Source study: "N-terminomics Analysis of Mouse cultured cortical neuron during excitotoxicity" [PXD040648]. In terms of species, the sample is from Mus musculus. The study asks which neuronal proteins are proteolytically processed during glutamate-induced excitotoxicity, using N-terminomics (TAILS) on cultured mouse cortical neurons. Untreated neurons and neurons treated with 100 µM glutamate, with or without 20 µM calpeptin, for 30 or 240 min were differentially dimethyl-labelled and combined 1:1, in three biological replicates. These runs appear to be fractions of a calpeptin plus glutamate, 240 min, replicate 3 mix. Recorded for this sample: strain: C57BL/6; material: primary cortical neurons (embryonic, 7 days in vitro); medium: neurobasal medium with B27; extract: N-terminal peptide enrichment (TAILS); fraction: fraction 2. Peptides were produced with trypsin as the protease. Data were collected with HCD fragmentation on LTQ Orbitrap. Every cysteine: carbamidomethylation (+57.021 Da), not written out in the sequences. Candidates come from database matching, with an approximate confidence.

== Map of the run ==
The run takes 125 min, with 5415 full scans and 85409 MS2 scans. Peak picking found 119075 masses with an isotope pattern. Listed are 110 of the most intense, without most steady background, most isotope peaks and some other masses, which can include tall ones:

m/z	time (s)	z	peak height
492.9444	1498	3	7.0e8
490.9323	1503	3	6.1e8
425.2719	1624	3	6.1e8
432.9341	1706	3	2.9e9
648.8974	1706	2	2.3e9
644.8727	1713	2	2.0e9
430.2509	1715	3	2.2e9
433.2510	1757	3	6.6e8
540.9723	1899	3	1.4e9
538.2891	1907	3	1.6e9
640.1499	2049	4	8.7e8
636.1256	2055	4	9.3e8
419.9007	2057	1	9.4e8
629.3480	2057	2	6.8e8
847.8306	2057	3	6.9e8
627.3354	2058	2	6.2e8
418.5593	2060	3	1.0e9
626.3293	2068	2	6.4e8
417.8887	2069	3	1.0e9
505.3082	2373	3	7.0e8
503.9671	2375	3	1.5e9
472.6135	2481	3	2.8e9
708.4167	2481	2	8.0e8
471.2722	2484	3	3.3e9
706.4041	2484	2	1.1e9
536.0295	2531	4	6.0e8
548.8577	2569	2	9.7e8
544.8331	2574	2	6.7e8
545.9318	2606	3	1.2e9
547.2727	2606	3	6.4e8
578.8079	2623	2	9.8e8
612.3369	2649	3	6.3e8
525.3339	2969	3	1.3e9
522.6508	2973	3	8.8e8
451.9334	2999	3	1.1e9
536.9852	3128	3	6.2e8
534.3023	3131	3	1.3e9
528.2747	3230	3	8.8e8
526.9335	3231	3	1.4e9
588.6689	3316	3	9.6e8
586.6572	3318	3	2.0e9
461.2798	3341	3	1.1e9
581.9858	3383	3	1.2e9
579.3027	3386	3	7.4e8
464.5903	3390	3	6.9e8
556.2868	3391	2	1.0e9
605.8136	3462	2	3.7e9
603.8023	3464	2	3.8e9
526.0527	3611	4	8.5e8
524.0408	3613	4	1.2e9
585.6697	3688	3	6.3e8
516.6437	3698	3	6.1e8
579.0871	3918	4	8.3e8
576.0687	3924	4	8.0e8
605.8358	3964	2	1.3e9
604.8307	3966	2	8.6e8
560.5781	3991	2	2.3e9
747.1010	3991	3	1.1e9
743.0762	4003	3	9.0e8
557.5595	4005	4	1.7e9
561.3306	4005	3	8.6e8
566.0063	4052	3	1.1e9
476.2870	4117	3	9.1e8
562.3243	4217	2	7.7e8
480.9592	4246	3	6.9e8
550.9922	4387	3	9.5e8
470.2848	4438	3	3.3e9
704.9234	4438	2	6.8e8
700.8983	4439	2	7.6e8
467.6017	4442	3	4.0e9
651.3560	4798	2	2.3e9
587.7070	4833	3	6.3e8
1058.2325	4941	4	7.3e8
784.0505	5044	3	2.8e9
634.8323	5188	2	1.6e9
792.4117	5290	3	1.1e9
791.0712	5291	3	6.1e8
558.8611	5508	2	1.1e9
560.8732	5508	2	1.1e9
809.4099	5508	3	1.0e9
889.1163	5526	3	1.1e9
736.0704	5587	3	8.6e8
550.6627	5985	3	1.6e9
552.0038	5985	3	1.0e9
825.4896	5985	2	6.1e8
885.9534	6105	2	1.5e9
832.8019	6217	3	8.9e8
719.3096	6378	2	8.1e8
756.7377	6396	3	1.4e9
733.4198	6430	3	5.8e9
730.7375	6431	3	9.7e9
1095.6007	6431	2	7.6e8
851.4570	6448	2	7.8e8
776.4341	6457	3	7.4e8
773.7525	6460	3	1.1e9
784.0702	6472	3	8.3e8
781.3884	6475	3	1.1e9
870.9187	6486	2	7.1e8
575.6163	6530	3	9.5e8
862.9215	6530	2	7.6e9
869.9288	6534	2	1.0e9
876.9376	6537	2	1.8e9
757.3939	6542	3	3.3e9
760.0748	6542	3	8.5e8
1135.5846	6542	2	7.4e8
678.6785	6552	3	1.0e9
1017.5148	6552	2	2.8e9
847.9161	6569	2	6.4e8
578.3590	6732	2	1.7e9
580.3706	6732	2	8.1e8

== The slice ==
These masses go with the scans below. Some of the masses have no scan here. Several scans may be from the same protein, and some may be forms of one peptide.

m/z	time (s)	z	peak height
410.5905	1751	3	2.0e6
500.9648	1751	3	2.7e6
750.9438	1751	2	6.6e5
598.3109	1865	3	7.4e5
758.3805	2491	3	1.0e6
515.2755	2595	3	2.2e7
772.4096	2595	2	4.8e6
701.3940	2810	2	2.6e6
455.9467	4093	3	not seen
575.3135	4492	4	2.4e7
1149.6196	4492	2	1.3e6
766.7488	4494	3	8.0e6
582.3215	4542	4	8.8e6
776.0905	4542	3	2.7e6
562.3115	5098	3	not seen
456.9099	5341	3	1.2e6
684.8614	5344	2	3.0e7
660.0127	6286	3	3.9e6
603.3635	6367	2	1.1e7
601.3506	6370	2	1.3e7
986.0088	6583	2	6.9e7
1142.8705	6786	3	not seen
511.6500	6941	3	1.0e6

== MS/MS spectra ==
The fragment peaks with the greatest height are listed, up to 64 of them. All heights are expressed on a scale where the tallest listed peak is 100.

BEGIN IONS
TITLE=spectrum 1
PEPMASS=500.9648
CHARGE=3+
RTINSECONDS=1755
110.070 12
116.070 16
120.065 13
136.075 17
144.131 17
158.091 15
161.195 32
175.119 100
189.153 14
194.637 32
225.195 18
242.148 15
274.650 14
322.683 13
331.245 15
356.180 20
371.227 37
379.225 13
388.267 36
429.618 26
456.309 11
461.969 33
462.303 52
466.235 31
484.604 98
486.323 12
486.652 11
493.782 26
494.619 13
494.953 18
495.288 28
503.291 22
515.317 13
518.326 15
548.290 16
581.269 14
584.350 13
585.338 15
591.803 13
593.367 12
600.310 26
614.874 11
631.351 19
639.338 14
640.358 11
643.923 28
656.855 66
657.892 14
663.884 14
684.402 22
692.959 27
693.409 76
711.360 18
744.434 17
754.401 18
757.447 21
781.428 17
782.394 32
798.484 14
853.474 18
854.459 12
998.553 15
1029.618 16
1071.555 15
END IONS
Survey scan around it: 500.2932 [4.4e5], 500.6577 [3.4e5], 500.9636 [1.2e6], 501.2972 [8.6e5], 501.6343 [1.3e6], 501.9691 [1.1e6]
Peak labels: b1 = 116.070, y1-NH3 = 158.091, y1 = 175.119, y3²⁺ = 194.637, b6²⁺ = 322.683, y2 = 331.245, b7²⁺ = 379.225, y3 = 388.267, parent-H2O³⁺ = 494.953, parent-NH3³⁺ = 495.288, y4 = 503.291, y10²⁺ = 593.367, y5 = 631.351, y11²⁺ = 657.892, b12²⁺ = 663.884, y12-H2O²⁺ = 684.402, y12²⁺ = 693.409, y6 = 744.434, b7 = 757.447, y9 = 1029.618
Sequences that fit: {"(me2)-SAEK(me2)TALLQDGK(me2)R": "very likely, 90%"}
Protein: Protein DPCD (Dpcd, Q8BPA8)

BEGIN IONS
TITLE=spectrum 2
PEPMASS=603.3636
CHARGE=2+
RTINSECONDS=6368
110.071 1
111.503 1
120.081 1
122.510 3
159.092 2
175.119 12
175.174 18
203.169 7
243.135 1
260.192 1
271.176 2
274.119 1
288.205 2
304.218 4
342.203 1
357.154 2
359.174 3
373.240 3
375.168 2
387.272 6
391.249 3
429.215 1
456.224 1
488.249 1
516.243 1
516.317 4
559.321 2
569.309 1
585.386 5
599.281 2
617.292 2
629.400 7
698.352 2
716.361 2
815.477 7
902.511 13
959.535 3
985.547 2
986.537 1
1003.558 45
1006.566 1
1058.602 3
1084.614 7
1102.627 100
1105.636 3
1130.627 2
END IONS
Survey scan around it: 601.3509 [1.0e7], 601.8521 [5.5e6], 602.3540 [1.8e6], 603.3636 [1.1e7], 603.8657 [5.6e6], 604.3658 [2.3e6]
Peak labels: immonium W = 159.092, y1 = 175.119, a2 = 175.174, b2 = 203.169, int LE = 243.135, y2-NH3 = 271.176, int SW = 274.119, y2 = 288.205, b3 = 304.218, int LEV = 342.203, int TSW-H2O = 357.154, b4-H2O = 373.240, int TSW = 375.168, y3 = 387.272, b4 = 391.249, int WLE = 429.215, int TSWL = 488.249, int SWLE = 516.243, y4 = 516.317, b5-H2O = 559.321, y5 = 629.400, y6 = 815.477, y7 = 902.511, y8-H2O = 985.547, y8-NH3 = 986.537, y8 = 1003.558, y9-H2O = 1084.614, y9 = 1102.627
Sequences that fit: {"(me2+4)-AVTSWLEVLR": "very likely, 90%"}
Protein: Protein DPCD (Dpcd, Q8BPA8)

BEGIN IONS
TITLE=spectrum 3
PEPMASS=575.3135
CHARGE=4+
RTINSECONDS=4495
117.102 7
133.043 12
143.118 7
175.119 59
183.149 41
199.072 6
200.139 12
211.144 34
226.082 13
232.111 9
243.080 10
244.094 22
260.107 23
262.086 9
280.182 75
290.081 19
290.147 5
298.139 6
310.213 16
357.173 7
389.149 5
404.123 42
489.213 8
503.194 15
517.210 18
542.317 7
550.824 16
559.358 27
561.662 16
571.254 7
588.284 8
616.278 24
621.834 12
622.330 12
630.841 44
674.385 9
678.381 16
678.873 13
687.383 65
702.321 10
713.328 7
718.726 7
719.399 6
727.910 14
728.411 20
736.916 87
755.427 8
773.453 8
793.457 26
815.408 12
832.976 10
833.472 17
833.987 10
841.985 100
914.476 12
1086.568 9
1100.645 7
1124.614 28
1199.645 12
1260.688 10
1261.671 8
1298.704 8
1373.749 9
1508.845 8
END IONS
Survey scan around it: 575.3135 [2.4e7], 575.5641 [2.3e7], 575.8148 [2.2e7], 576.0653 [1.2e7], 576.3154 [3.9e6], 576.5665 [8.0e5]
Peak labels: immonium C(cam) = 133.043, y1 = 175.119, int IP-CO = 183.149, int IP = 211.144, int EN-H2O = 226.082, a2 = 232.111, int EN = 244.094, b2 = 260.107, int CE-CO = 262.086, y4²⁺ = 280.182, int CE = 290.081, y2 = 290.147, int PIV = 310.213, b3 = 389.149, int CEN = 404.123, b4 = 503.194, int CENI = 517.210, y9-NH3²⁺ = 542.317, y9²⁺ = 550.824, y4 = 559.358, y14³⁺ = 561.662, a5 = 588.284, b5 = 616.278, y10-H2O²⁺ = 621.834, y10-NH3²⁺ = 622.330, y10²⁺ = 630.841, y5 = 674.385, y11-H2O²⁺ = 678.381, y11-NH3²⁺ = 678.873, y11²⁺ = 687.383, b6 = 713.328, y12-H2O²⁺ = 727.910, y12-NH3²⁺ = 728.411, y12²⁺ = 736.916, y6 = 773.453, y13²⁺ = 793.457, y14-H2O²⁺ = 832.976, y14-NH3²⁺ = 833.472, y14²⁺ = 841.985, y9 = 1100.645, y10 = 1260.688, y11 = 1373.749
Sequences that fit: {"VCENIPIVLCGNK(me2)VDIK(me2)DR": "very likely, 85%"}
Protein: GTP-binding nuclear protein Ran (Ran, P62827)

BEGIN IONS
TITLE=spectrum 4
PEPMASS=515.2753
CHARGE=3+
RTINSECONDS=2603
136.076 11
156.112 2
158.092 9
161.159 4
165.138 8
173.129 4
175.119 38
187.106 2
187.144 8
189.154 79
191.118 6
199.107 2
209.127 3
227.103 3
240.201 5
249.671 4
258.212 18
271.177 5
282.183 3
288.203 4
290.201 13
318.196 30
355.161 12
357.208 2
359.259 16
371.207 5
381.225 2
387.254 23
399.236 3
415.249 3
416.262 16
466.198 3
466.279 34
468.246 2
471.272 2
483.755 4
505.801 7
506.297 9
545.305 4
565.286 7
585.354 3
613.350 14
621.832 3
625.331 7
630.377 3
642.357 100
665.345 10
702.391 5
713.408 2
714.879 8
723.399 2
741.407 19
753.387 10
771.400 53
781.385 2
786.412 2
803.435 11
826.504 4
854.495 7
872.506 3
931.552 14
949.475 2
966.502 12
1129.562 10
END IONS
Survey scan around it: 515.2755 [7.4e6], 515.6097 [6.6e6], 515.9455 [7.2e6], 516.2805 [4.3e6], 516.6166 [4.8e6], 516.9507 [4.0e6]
Peak labels: immonium Y = 136.076, y1-NH3 = 158.092, y1 = 175.119, a2 = 187.144, y8²⁺ = 483.755, y9²⁺ = 565.286, y10²⁺ = 621.832, y11²⁺ = 665.345, y6 = 702.391, y12²⁺ = 714.879, y7-NH3 = 786.412, y7 = 803.435, y8-NH3 = 949.475, y8 = 966.502, y9 = 1129.562
Sequences that fit: {"(me2)-SVSLYYTGEK(me2)GQR": "very likely, 90%"}
Protein: Nucleolin (Ncl, P09405)

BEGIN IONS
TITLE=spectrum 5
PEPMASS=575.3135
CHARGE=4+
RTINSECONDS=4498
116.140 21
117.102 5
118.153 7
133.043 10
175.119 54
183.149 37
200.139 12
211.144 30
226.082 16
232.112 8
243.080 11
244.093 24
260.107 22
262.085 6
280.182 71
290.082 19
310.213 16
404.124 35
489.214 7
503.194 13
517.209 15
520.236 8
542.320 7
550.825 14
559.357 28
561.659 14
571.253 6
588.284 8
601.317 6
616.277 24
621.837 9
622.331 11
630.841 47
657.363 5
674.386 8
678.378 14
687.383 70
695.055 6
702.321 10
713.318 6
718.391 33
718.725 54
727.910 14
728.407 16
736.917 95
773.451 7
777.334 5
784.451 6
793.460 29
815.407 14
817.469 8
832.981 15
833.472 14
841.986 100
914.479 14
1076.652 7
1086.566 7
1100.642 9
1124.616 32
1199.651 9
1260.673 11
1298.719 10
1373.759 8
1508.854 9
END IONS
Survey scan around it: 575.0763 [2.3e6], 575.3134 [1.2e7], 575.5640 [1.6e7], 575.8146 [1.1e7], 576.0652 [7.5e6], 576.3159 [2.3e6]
Same precursor as scan 3 and at about the same time. Recurring here: that scan's y10, y10²⁺, y11, y11²⁺, y12²⁺, y13²⁺, y14²⁺ and y14³⁺.
Peak labels: immonium C(cam) = 133.043, y1 = 175.119, int IP-CO = 183.149, int IP = 211.144, int EN-H2O = 226.082, a2 = 232.112, int EN = 244.093, b2 = 260.107, int CE-CO = 262.085, y4²⁺ = 280.182, int CE = 290.082, int PIV = 310.213, int CEN = 404.124, b4 = 503.194, int CENI = 517.209, y9²⁺ = 550.825, y4 = 559.357, y14³⁺ = 561.659, a5 = 588.284, b5 = 616.277, y10-H2O²⁺ = 621.837, y10-NH3²⁺ = 622.331, y10²⁺ = 630.841, y5-NH3 = 657.363, y5 = 674.386, y11-H2O²⁺ = 678.378, y11²⁺ = 687.383, y12-H2O²⁺ = 727.910, y12-NH3²⁺ = 728.407, y12²⁺ = 736.917, y6 = 773.451, y13-H2O²⁺ = 784.451, y13²⁺ = 793.460, y14-H2O²⁺ = 832.981, y14-NH3²⁺ = 833.472, y14²⁺ = 841.986, y9 = 1100.642, y10 = 1260.673, y11 = 1373.759
Sequences that fit: {"VCENIPIVLCGNK(me2)VDIK(me2)DR": "very likely, 85%"}
Protein: GTP-binding nuclear protein Ran (Ran, P62827)

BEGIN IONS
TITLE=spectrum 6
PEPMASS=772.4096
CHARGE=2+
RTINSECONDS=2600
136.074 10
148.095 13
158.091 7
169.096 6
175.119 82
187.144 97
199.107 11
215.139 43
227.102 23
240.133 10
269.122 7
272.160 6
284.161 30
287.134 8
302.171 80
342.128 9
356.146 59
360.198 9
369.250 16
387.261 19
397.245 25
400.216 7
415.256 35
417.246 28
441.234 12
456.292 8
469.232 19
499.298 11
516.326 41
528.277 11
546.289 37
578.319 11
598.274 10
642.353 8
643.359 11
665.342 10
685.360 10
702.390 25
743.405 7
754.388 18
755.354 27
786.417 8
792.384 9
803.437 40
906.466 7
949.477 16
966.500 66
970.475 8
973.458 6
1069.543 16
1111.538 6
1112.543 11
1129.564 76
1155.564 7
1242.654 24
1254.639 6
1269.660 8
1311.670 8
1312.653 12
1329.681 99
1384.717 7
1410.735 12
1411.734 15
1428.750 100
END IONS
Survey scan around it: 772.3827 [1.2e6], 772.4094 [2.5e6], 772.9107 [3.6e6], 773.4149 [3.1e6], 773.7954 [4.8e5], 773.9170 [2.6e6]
The same neutral mass as scan 4, at another charge and at about the same time. Shared peaks include scan 4's y1, y6, y7, y8, y9 and y11²⁺.
Peak labels: immonium Y = 136.074, y1-NH3 = 158.091, y1 = 175.119, a2 = 187.144, b2 = 215.139, b3-H2O = 284.161, b3 = 302.171, y3 = 360.198, a4 = 387.261, b4-H2O = 397.245, b4 = 415.256, y4-NH3 = 499.298, y4 = 516.326, b5 = 578.319, y11²⁺ = 665.342, b12²⁺ = 685.360, y6 = 702.390, y7-NH3 = 786.417, y7 = 803.437, y8-NH3 = 949.477, y8 = 966.500, y9-NH3 = 1112.543, y9 = 1129.564, y10 = 1242.654, y11-H2O = 1311.670, y11-NH3 = 1312.653, y11 = 1329.681, y12-H2O = 1410.735, y12-NH3 = 1411.734, y12 = 1428.750
Sequences that fit: {"(me2)-SVSLYYTGEK(me2)GQR": "very likely, 90%"}
Protein: Nucleolin (Ncl, P09405)

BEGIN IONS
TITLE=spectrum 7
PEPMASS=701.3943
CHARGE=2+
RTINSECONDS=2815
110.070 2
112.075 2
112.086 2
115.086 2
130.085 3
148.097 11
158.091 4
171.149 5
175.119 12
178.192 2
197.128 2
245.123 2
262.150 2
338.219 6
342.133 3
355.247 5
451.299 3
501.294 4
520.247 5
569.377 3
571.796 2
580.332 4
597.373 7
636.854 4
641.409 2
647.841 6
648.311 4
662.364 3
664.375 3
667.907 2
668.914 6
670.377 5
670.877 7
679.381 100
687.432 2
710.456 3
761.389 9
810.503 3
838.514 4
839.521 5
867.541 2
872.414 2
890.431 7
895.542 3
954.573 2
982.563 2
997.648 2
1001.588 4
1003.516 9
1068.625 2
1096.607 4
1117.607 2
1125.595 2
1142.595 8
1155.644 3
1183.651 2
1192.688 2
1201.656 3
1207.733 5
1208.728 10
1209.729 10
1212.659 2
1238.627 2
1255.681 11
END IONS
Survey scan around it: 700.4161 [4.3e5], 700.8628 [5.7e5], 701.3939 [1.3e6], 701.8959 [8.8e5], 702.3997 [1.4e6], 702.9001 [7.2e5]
Peak labels: immonium R-NH3 = 112.086, b1 = 130.085, y1-NH3 = 158.091, y1 = 175.119, y2-NH3 = 245.123, y2 = 262.150, y5 = 520.247, y10-NH3²⁺ = 571.796, y11²⁺ = 636.854, y6 = 648.311, y7 = 761.389, y8-H2O = 872.414, y8 = 890.431, y9 = 1003.516, y10-NH3 = 1142.595, y11-NH3 = 1255.681
Sequences that fit: {"(me2)-TIRLELQGSNSR": "very likely, 90%"}
Protein: Nucleolin (Ncl, P09405)

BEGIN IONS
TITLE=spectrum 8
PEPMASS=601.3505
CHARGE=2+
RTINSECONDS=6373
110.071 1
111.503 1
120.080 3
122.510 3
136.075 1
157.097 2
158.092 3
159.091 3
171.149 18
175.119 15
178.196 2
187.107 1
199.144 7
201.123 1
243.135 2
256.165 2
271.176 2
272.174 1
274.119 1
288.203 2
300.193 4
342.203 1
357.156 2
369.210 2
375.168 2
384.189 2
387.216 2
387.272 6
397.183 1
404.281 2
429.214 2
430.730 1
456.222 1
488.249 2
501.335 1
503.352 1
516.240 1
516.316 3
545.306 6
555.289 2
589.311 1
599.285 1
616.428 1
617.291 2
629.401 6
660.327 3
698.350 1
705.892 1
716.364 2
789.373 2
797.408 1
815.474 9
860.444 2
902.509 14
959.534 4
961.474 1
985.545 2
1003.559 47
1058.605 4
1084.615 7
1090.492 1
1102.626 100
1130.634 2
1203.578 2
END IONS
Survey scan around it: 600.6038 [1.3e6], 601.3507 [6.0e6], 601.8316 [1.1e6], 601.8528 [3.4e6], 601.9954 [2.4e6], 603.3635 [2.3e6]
Compared with scan 2, the neutral mass is about 4.03 Da lighter. The peaks in common include scan 2's y2, y3, y4, y5, y6, y7, y8 and y9. Moved by the same mass: that scan's b2 to 199.144, b3 to 300.193.
Peak labels: y1-NH3 = 158.092, immonium W = 159.091, a2 = 171.149, y1 = 175.119, b2 = 199.144, int VT = 201.123, int LE = 243.135, y2-NH3 = 271.176, int SW = 274.119, y2 = 288.203, b3 = 300.193, int LEV = 342.203, int TSW-H2O = 357.156, b4-H2O = 369.210, int TSW = 375.168, y3 = 387.272, int WLE = 429.214, int TSWL = 488.249, y4 = 516.316, b5-H2O = 555.289, y5 = 629.401, y6 = 815.474, y7 = 902.509, y8-H2O = 985.545, y8 = 1003.559, y9-H2O = 1084.615, y9 = 1102.626
Sequences that fit: {"(me2)-AVTSWLEVLR": "very likely, 90%"}
Protein: Protein DPCD (Dpcd, Q8BPA8)

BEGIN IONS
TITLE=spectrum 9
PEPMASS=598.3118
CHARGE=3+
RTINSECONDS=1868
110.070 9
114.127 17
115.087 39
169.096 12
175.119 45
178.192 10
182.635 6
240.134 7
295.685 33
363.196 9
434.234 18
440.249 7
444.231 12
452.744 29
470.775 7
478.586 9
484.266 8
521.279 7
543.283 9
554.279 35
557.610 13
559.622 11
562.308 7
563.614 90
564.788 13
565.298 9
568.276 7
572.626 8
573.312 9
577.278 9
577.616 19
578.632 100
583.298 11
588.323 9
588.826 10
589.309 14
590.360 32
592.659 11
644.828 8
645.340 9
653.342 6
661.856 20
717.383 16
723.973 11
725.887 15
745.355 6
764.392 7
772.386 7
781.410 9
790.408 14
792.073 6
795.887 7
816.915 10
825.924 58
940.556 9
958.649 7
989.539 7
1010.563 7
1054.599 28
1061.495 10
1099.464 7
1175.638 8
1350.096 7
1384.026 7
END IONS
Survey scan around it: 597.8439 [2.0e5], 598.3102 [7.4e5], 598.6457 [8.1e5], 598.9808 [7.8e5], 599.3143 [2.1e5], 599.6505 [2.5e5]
Peak labels: a1 = 115.087, y1 = 175.119, y5²⁺ = 295.685, y3 = 363.196, y4 = 434.234, y8-NH3²⁺ = 444.231, y8²⁺ = 452.744, y10²⁺ = 588.323, y10²⁺ M+1 = 588.826, y5 = 590.360, y11-NH3²⁺ = 653.342, y11²⁺ = 661.856, y12²⁺ = 725.887, y13-H2O²⁺ = 781.410, y13²⁺ = 790.408, y14-H2O²⁺ = 816.915, y14²⁺ = 825.924, y10 = 1175.638
Sequences that fit: {"(me2)-NAEQFK(me2)DQADK(me2)ASTR": "very likely, 90%"}
Protein: Myosin-9 (Myh9, Q8VDD5)

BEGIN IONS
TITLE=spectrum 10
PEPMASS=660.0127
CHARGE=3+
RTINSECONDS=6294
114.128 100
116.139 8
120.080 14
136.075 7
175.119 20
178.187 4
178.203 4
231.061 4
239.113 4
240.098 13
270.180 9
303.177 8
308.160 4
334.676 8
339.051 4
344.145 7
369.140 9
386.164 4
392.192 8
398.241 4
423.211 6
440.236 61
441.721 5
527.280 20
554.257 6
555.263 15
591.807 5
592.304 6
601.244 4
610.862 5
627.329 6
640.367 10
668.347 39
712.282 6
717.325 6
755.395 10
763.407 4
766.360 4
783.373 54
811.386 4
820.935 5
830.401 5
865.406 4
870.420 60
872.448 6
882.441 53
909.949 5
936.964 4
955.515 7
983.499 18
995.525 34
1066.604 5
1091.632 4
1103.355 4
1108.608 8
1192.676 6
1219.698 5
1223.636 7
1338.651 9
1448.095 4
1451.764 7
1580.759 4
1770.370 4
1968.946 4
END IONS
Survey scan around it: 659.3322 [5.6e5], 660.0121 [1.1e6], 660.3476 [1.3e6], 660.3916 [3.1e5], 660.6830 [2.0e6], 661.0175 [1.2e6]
Peak labels: a1 = 114.128, y1 = 175.119, int DD = 231.061, b2 = 270.180, y2 = 303.177, y5²⁺ = 334.676, int LDD = 344.145, int QQE = 386.164, y6²⁺ = 392.192, b3 = 398.241, y3-NH3 = 423.211, y3 = 440.236, y7²⁺ = 441.721, b4 = 527.280, y4 = 555.263, b5 = 640.367, y5 = 668.347, b6 = 755.395, y6 = 783.373, b7 = 870.420, y7 = 882.441, y15-H2O²⁺ = 909.949, b8 = 983.499, y8 = 995.525, y9 = 1108.608, y10 = 1223.636, y11 = 1338.651
Sequences that fit: {"(me2)-LQQELDDLLVDLDHQR": "very likely, 90%"}
Protein: Myosin-9 (Myh9, Q8VDD5)

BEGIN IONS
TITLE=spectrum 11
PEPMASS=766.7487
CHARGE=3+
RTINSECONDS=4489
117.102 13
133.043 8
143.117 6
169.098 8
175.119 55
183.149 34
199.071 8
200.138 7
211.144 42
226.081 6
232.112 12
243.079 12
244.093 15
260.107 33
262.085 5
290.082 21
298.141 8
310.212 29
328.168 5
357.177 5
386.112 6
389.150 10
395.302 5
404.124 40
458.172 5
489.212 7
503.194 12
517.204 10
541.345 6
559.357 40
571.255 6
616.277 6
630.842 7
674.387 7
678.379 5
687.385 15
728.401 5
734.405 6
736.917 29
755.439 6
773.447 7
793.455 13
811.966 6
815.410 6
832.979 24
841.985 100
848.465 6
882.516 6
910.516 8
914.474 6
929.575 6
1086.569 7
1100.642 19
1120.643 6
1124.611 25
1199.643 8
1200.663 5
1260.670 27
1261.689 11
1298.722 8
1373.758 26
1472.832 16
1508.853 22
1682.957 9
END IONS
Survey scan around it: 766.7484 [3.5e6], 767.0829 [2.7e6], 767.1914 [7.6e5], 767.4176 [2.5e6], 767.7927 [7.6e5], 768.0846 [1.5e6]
The same neutral mass as scan 3, at another charge and at about the same time. The peaks in common include scan 3's y9, y10, y10²⁺, y11, y11²⁺, y12²⁺, y13²⁺ and y14²⁺.
Peak labels: immonium C(cam) = 133.043, y1 = 175.119, int IP-CO = 183.149, int IP = 211.144, int EN-H2O = 226.081, a2 = 232.112, int EN = 244.093, b2 = 260.107, int CE-CO = 262.085, int CE = 290.082, int PIV = 310.212, int ENI = 357.177, int CEN-H2O = 386.112, b3 = 389.150, int CEN = 404.124, b4 = 503.194, int CENI = 517.204, y4-H2O = 541.345, y4 = 559.357, b5 = 616.277, y10²⁺ = 630.842, y5 = 674.387, y11-H2O²⁺ = 678.379, y11²⁺ = 687.385, y12-NH3²⁺ = 728.401, y12²⁺ = 736.917, y6-H2O = 755.439, y6 = 773.447, y13²⁺ = 793.455, y14-H2O²⁺ = 832.979, y14²⁺ = 841.985, y7 = 929.575, y9 = 1100.642, y10 = 1260.670, y11 = 1373.758, y12 = 1472.832, y14 = 1682.957
Sequences that fit: {"VCENIPIVLCGNK(me2)VDIK(me2)DR": "very likely, 90%"}
Protein: GTP-binding nuclear protein Ran (Ran, P62827)

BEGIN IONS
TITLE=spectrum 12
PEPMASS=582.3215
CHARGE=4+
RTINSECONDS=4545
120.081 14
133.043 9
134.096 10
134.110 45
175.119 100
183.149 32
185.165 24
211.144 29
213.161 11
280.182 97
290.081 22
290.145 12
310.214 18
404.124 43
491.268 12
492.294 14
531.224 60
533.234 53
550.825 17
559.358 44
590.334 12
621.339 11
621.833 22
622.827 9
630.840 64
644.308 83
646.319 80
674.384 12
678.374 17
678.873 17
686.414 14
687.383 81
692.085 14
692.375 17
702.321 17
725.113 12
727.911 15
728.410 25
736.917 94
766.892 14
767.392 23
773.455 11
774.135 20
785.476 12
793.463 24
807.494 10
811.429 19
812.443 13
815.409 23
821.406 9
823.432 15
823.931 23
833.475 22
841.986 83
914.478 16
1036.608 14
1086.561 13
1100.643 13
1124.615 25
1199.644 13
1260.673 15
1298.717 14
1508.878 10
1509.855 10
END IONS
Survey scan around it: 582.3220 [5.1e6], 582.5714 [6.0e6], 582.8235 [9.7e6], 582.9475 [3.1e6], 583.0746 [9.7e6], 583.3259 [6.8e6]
Against scan 3, this peptide measures about 28.03 Da heavier. Recurring here: that scan's y9, y9²⁺, y10, y10²⁺, y11²⁺, y12²⁺, y13²⁺ and y14²⁺. Moved by the same mass: scan 3's b4 to 531.224, b5 to 644.308.
Peak labels: immonium C(cam) = 133.043, y1 = 175.119, int IP-CO = 183.149, int IV-CO = 185.165, int IP = 211.144, int IV = 213.161, y4²⁺ = 280.182, int CE = 290.081, y2 = 290.145, int PIV = 310.214, int CEN = 404.124, b4 = 531.224, y9²⁺ = 550.825, y4 = 559.358, y10-H2O²⁺ = 621.833, y10²⁺ = 630.840, b5 = 644.308, y5 = 674.384, y11-H2O²⁺ = 678.374, y11-NH3²⁺ = 678.873, y11²⁺ = 687.383, y12-H2O²⁺ = 727.911, y12-NH3²⁺ = 728.410, y12²⁺ = 736.917, y6 = 773.455, y13²⁺ = 793.463, y14-NH3²⁺ = 833.475, y14²⁺ = 841.986, y9 = 1100.643, y10 = 1260.673
Sequences that fit: {"(me2)-VCENIPIVLCGNK(me2)VDIK(me2)DR": "very likely, 90%"}
Protein: GTP-binding nuclear protein Ran (Ran, P62827)

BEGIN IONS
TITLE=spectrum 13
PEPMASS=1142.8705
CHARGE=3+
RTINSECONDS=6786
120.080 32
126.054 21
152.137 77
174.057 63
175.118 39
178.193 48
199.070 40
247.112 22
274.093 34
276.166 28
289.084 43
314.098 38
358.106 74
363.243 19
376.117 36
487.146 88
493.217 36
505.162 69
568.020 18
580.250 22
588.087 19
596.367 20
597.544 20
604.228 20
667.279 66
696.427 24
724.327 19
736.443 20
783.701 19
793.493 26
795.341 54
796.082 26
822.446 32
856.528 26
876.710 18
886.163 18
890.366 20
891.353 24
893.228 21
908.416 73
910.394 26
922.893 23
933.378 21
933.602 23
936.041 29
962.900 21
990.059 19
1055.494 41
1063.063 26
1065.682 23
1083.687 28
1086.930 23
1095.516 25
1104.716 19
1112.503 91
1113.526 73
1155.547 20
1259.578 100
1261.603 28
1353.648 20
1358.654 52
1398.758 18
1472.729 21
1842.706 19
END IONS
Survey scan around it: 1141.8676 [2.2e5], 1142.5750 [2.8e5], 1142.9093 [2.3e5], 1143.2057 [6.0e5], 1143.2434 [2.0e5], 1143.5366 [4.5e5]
Peak labels: immonium F = 120.080, b1 = 174.057, y1 = 175.118, y4²⁺ = 247.112, y2 = 276.166, b2 = 289.084, b3-H2O = 358.106, b3 = 376.117, b4-H2O = 487.146, y4 = 493.217, b4 = 505.162, y5 = 580.250, b5 = 604.228, y6 = 667.279, y7 = 795.341, y8 = 908.416, y9 = 1055.494, y10 = 1112.503, y11 = 1259.578, y12 = 1358.654
Sequences that fit: {"(ac)-MDSEVSNGSGLGAEHITDLLVFGFLQSSGCTR": "near certain, 99%"}
Protein: BH3-interacting domain death agonist (Bid, P70444)

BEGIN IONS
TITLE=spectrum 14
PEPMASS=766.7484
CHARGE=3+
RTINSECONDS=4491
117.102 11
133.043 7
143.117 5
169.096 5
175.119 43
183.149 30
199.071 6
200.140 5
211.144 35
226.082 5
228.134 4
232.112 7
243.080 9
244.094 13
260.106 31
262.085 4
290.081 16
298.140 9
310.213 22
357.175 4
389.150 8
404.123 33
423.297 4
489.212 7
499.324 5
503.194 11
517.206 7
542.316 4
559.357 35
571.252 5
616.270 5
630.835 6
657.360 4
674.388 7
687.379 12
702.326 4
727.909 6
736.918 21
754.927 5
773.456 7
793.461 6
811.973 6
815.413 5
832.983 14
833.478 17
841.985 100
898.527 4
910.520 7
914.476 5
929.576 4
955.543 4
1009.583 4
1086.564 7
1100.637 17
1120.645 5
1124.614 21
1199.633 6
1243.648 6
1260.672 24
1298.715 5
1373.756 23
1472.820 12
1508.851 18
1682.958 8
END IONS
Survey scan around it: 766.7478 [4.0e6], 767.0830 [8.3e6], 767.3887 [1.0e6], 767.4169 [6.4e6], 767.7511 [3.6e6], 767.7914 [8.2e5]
The same precursor as scan 11 and at about the same time. Recurring here: that scan's y10²⁺, y11, y11²⁺, y12, y12²⁺, y13²⁺, y14 and y14²⁺.
Peak labels: immonium C(cam) = 133.043, y1 = 175.119, int IP-CO = 183.149, int NI-CO = 200.140, int IP = 211.144, int EN-H2O = 226.082, int NI = 228.134, a2 = 232.112, int EN = 244.094, b2 = 260.106, int CE-CO = 262.085, int CE = 290.081, int PIV = 310.213, int ENI = 357.175, b3 = 389.150, int CEN = 404.123, int IPIV = 423.297, b4 = 503.194, int CENI = 517.206, y9-NH3²⁺ = 542.316, y4 = 559.357, b5 = 616.270, y10²⁺ = 630.835, y5-NH3 = 657.360, y5 = 674.388, y11²⁺ = 687.379, y12-H2O²⁺ = 727.909, y12²⁺ = 736.918, y6 = 773.456, y13²⁺ = 793.461, y14-H2O²⁺ = 832.983, y14-NH3²⁺ = 833.478, y14²⁺ = 841.985, y15²⁺ = 898.527, y7 = 929.576, y16²⁺ = 955.543, y9 = 1100.637, y10-NH3 = 1243.648, y10 = 1260.672, y11 = 1373.756, y12 = 1472.820, y14 = 1682.958
Sequences that fit: {"VCENIPIVLCGNK(me2)VDIK(me2)DR": "very likely, 90%"}
Protein: GTP-binding nuclear protein Ran (Ran, P62827)

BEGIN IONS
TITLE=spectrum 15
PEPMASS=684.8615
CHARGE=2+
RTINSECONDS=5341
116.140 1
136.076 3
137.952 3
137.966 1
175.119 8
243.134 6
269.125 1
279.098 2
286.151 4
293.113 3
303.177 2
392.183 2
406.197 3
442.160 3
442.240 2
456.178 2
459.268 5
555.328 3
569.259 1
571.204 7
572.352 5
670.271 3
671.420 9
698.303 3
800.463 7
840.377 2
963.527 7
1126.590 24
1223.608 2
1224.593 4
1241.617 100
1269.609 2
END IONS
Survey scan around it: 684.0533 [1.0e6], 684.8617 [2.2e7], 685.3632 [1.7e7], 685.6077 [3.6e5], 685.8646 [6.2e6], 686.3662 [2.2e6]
Peak labels: immonium Y = 136.076, y1 = 175.119, b2 = 243.134, int DY = 279.098, y2-NH3 = 286.151, int YE = 293.113, y2 = 303.177, int YEV = 392.183, b3 = 406.197, int DYY = 442.160, y4-NH3 = 442.240, int YYE = 456.178, y4 = 459.268, y5-NH3 = 555.328, b4 = 569.259, int DYYE = 571.204, y5 = 572.352, y6 = 671.420, b5 = 698.303, y7 = 800.463, y8 = 963.527, y9 = 1126.590, y10-H2O = 1223.608, y10-NH3 = 1224.593, y10 = 1241.617
Sequences that fit: {"(me2)-VDYYEVLGVQR": "very likely, 90%"}
Protein: DnaJ homolog subfamily B member 6 (Dnajb6, O54946) (or a close relative)

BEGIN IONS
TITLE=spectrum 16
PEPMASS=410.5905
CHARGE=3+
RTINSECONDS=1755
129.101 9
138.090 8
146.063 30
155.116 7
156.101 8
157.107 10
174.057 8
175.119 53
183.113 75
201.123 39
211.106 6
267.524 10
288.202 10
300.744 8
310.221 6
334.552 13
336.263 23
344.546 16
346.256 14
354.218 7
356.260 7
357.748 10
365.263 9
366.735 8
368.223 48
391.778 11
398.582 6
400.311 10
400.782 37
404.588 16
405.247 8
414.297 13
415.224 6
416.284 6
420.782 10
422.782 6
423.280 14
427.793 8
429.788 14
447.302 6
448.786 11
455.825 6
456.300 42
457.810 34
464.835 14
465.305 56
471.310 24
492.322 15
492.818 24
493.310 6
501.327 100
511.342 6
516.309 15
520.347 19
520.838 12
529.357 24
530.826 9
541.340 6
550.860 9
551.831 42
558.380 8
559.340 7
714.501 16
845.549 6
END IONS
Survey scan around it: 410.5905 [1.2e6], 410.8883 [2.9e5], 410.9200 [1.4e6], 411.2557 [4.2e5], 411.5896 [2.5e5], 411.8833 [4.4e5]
Peak labels: y1-H2O = 157.107, y1 = 175.119, a2 = 201.123, b2-H2O = 211.106, y2 = 288.202, y8³⁺ = 334.552, y5²⁺ = 357.748, parent-H2O³⁺ = 404.588, y6²⁺ = 414.297, y7²⁺ = 457.810, y8-H2O²⁺ = 492.322, y8-NH3²⁺ = 492.818, y8²⁺ = 501.327, y4-NH3 = 541.340, y9²⁺ = 550.860, y4 = 558.380, y5 = 714.501
Sequences that fit: {"EVSSLK(me2)NK(me2)LR": "very likely, 90%"}
Protein: Myosin-9 (Myh9, Q8VDD5)

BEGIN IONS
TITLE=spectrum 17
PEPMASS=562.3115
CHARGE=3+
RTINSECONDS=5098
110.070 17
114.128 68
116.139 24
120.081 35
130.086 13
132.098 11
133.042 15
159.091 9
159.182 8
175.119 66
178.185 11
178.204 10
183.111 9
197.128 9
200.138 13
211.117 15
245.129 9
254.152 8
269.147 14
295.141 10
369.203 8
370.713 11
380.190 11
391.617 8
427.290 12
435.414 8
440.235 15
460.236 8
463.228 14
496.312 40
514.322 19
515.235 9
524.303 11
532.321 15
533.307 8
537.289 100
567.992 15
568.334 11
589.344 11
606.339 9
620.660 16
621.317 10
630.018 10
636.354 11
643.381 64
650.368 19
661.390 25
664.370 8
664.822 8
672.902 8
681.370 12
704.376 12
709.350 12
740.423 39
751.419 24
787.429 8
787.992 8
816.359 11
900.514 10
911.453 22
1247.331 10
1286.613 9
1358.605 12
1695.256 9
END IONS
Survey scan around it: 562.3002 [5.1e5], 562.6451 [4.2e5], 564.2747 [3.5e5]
Peak labels: immonium H = 110.070, a1 = 114.128, immonium F = 120.081, immonium C(cam) = 133.042, y1 = 175.119, y5²⁺ = 269.147, y3 = 369.203, b4 = 427.290, y4 = 440.235, b5-H2O = 496.312, b5 = 514.322, y5 = 537.289, b6-H2O = 643.381, y6 = 650.368, b6 = 661.390, y7 = 751.419, y8 = 911.453
Sequences that fit: {"(me2)-ILATSFICTLPAGHR": "very likely, 90%"}
Protein: Methionine--tRNA ligase, cytoplasmic (Mars1, Q68FL6)

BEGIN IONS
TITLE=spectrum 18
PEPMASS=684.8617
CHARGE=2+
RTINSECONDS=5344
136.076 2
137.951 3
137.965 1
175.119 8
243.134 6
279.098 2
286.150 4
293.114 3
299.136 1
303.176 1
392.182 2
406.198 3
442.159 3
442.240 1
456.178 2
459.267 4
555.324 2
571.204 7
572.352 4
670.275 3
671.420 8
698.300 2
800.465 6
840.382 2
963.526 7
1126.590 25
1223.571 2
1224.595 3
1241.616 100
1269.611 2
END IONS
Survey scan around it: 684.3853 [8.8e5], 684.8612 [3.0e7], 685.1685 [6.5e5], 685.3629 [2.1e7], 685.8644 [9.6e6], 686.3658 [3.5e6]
The same precursor as scan 15 and at about the same time. Shared peaks include that scan's y2, y4, y5, y6, y7, y8, y9 and y10.
Peak labels: immonium Y = 136.076, y1 = 175.119, b2 = 243.134, int DY = 279.098, y2-NH3 = 286.150, int YE = 293.114, y2 = 303.176, int YEV = 392.182, b3 = 406.198, int DYY = 442.159, y4-NH3 = 442.240, int YYE = 456.178, y4 = 459.267, y5-NH3 = 555.324, int DYYE = 571.204, y5 = 572.352, y6 = 671.420, b5 = 698.300, y7 = 800.465, y8 = 963.526, y9 = 1126.590, y10-NH3 = 1224.595, y10 = 1241.616
Sequences that fit: {"(me2)-VDYYEVLGVQR": "very likely, 90%"}
Protein: DnaJ homolog subfamily B member 6 (Dnajb6, O54946) (or a close relative)

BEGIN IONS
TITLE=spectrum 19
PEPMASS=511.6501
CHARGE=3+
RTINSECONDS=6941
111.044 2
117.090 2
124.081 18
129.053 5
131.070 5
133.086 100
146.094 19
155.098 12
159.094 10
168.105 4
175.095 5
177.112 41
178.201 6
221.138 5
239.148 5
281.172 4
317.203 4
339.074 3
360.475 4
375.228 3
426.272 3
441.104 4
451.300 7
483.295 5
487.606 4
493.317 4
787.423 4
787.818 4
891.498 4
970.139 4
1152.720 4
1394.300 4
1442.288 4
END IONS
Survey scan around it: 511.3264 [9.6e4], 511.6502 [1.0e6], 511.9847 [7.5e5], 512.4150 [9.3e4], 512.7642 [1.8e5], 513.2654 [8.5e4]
Peak labels: none made
Sequences that fit: no confident match

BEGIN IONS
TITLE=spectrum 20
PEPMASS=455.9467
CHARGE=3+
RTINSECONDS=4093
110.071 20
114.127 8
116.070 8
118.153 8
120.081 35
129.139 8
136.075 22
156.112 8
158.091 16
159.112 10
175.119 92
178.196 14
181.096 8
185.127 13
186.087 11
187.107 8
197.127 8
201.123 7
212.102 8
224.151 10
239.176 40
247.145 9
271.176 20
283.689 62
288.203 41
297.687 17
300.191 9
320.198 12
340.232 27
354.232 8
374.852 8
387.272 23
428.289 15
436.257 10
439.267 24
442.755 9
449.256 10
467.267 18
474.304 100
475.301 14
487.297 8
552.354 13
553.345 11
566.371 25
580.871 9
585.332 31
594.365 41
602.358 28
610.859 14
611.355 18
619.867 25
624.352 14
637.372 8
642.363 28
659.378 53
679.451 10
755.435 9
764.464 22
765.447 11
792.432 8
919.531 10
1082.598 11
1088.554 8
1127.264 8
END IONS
Peak labels: immonium F = 120.081, immonium Y = 136.075, y1-NH3 = 158.091, int SV-CO = 159.112, y1 = 175.119, int GQ = 186.087, int SV = 187.107, b3²⁺ = 224.151, y2-NH3 = 271.176, y2 = 288.203, b4²⁺ = 297.687, int SVL = 300.191, int K(me2)Y = 320.198, b5²⁺ = 354.232, y3 = 387.272, int K(me2)YF = 467.267, y4 = 474.304, a4 = 566.371, y5-NH3 = 585.332, b4 = 594.365, y5 = 602.358, y10-H2O²⁺ = 610.859, y10-NH3²⁺ = 611.355, y10²⁺ = 619.867, y6-NH3 = 642.363, y6 = 659.378, y7-NH3 = 755.435, b6 = 764.464, y8 = 919.531, y9 = 1082.598
Sequences that fit: {"(me2)-VK(me2)YFLGQSVLR": "very likely, 90%"}
Protein: PRELI domain-containing protein 1, mitochondrial (Prelid1, Q8R107)

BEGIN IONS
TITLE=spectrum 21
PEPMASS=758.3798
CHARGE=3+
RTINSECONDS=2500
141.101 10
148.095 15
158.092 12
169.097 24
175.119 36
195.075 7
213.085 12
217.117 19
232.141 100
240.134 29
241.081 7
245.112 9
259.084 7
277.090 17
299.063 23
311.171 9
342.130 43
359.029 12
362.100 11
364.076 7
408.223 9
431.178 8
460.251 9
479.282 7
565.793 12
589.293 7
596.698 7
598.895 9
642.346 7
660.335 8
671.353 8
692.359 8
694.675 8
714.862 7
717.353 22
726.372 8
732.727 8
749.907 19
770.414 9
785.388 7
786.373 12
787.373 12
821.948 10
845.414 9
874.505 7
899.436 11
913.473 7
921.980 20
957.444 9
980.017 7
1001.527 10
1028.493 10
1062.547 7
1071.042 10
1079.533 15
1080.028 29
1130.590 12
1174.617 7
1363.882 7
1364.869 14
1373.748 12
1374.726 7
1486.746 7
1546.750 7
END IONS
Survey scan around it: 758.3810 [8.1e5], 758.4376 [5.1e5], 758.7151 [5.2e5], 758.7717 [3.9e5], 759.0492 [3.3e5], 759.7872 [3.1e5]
Peak labels: y1-NH3 = 158.092, y1 = 175.119, a2 = 217.117, y2 = 232.141, b2 = 245.112, b4 = 431.178, y4 = 460.251, y10²⁺ = 565.793, y5 = 589.293, y6 = 660.335, b12²⁺ = 714.862, y7 = 717.353, b7 = 787.373, y14²⁺ = 821.948, y8 = 845.414, y16-NH3²⁺ = 913.473, y16²⁺ = 921.980, y9 = 1001.527, y19²⁺ = 1079.533, y19²⁺ M+1 = 1080.028, y10 = 1130.590, y13 = 1486.746
Sequences that fit: {"(me2)-SEADAEK(me2)NLEEK(me2)QGAEIDGR": "very likely, 90%"}
Protein: Nucleolin (Ncl, P09405)

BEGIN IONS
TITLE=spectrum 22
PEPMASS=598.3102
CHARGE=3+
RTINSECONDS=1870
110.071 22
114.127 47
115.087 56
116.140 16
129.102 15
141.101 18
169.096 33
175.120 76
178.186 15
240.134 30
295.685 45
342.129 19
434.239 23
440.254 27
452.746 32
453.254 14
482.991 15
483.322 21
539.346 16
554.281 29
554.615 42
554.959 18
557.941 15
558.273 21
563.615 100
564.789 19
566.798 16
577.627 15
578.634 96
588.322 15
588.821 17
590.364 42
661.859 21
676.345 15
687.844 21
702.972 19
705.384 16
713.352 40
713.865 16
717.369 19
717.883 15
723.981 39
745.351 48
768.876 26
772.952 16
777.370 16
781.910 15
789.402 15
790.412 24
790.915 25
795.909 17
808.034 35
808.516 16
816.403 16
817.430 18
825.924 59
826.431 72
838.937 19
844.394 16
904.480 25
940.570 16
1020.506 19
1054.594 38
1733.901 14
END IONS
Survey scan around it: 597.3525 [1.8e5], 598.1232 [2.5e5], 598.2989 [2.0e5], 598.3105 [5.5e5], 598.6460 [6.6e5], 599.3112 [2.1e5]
Same precursor as scan 9 and at about the same time. Recurring here: that scan's y4, y5, y5²⁺, y8²⁺, y10²⁺, y11²⁺, y13²⁺ and y14²⁺.
Peak labels: a1 = 115.087, y1 = 175.120, y5²⁺ = 295.685, y4 = 434.239, y8²⁺ = 452.746, y10²⁺ = 588.322, y10²⁺ M+1 = 588.821, y5 = 590.364, y11²⁺ = 661.859, y6 = 705.384, y12-NH3²⁺ = 717.369, y13²⁺ = 790.412, y13²⁺ M+1 = 790.915, y14²⁺ = 825.924, y14²⁺ M+1 = 826.431, y8 = 904.480
Sequences that fit: {"(me2)-NAEQFK(me2)DQADK(me2)ASTR": "very likely, 90%"}
Protein: Myosin-9 (Myh9, Q8VDD5)

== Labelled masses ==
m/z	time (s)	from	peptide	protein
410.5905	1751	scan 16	EVSSLK(me2)NK(me2)LR	Myh9
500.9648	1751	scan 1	(me2)-SAEK(me2)TALLQDGK(me2)R	Dpcd
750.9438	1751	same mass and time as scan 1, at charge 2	(me2)-SAEK(me2)TALLQDGK(me2)R	Dpcd
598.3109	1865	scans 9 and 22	(me2)-NAEQFK(me2)DQADK(me2)ASTR	Myh9
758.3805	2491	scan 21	(me2)-SEADAEK(me2)NLEEK(me2)QGAEIDGR	Ncl
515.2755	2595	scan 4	(me2)-SVSLYYTGEK(me2)GQR	Ncl
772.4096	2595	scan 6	(me2)-SVSLYYTGEK(me2)GQR	Ncl
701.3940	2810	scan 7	(me2)-TIRLELQGSNSR	Ncl
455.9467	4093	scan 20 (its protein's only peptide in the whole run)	(me2)-VK(me2)YFLGQSVLR	Prelid1 (rests on one peptide)
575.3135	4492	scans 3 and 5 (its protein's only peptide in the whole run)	VCENIPIVLCGNK(me2)VDIK(me2)DR	Ran (rests on one peptide)
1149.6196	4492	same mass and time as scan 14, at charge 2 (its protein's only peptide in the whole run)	VCENIPIVLCGNK(me2)VDIK(me2)DR	Ran (rests on one peptide)
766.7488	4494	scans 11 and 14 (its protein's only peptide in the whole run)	VCENIPIVLCGNK(me2)VDIK(me2)DR	Ran (rests on one peptide)
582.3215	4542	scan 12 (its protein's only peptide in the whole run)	(me2)-VCENIPIVLCGNK(me2)VDIK(me2)DR	Ran (rests on one peptide)
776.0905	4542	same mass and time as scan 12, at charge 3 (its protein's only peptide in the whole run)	(me2)-VCENIPIVLCGNK(me2)VDIK(me2)DR	Ran (rests on one peptide)
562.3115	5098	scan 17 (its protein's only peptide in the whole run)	(me2)-ILATSFICTLPAGHR	Mars1 (rests on one peptide)
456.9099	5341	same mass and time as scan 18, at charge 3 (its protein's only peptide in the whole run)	(me2)-VDYYEVLGVQR	Dnajb6 (or a close relative) (rests on one peptide)
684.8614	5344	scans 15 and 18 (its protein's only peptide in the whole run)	(me2)-VDYYEVLGVQR	Dnajb6 (or a close relative) (rests on one peptide)
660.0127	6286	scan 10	(me2)-LQQELDDLLVDLDHQR	Myh9
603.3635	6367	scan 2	(me2+4)-AVTSWLEVLR	Dpcd
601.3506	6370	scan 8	(me2)-AVTSWLEVLR	Dpcd
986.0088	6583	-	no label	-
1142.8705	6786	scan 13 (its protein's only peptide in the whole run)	(ac)-MDSEVSNGSGLGAEHITDLLVFGFLQSSGCTR	Bid (rests on one peptide)
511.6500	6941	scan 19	no label	-

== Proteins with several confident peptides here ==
- Scans 1, 2 and 8: 2 peptides of Protein DPCD (Dpcd, Q8BPA8). These scans cover residues 2-24 of its 203 residues.
- Scans 4, 6, 7 and 21: 3 peptides of Nucleolin (Ncl, P09405). These scans cover residues 440-472 and 553-564 of its 707 residues.
- Scans 9, 10, 16 and 22: 3 peptides of Myosin-9 (Myh9, Q8VDD5). These scans cover residues 1418-1433, 1857-1871 and 1913-1922 of its 1960 residues.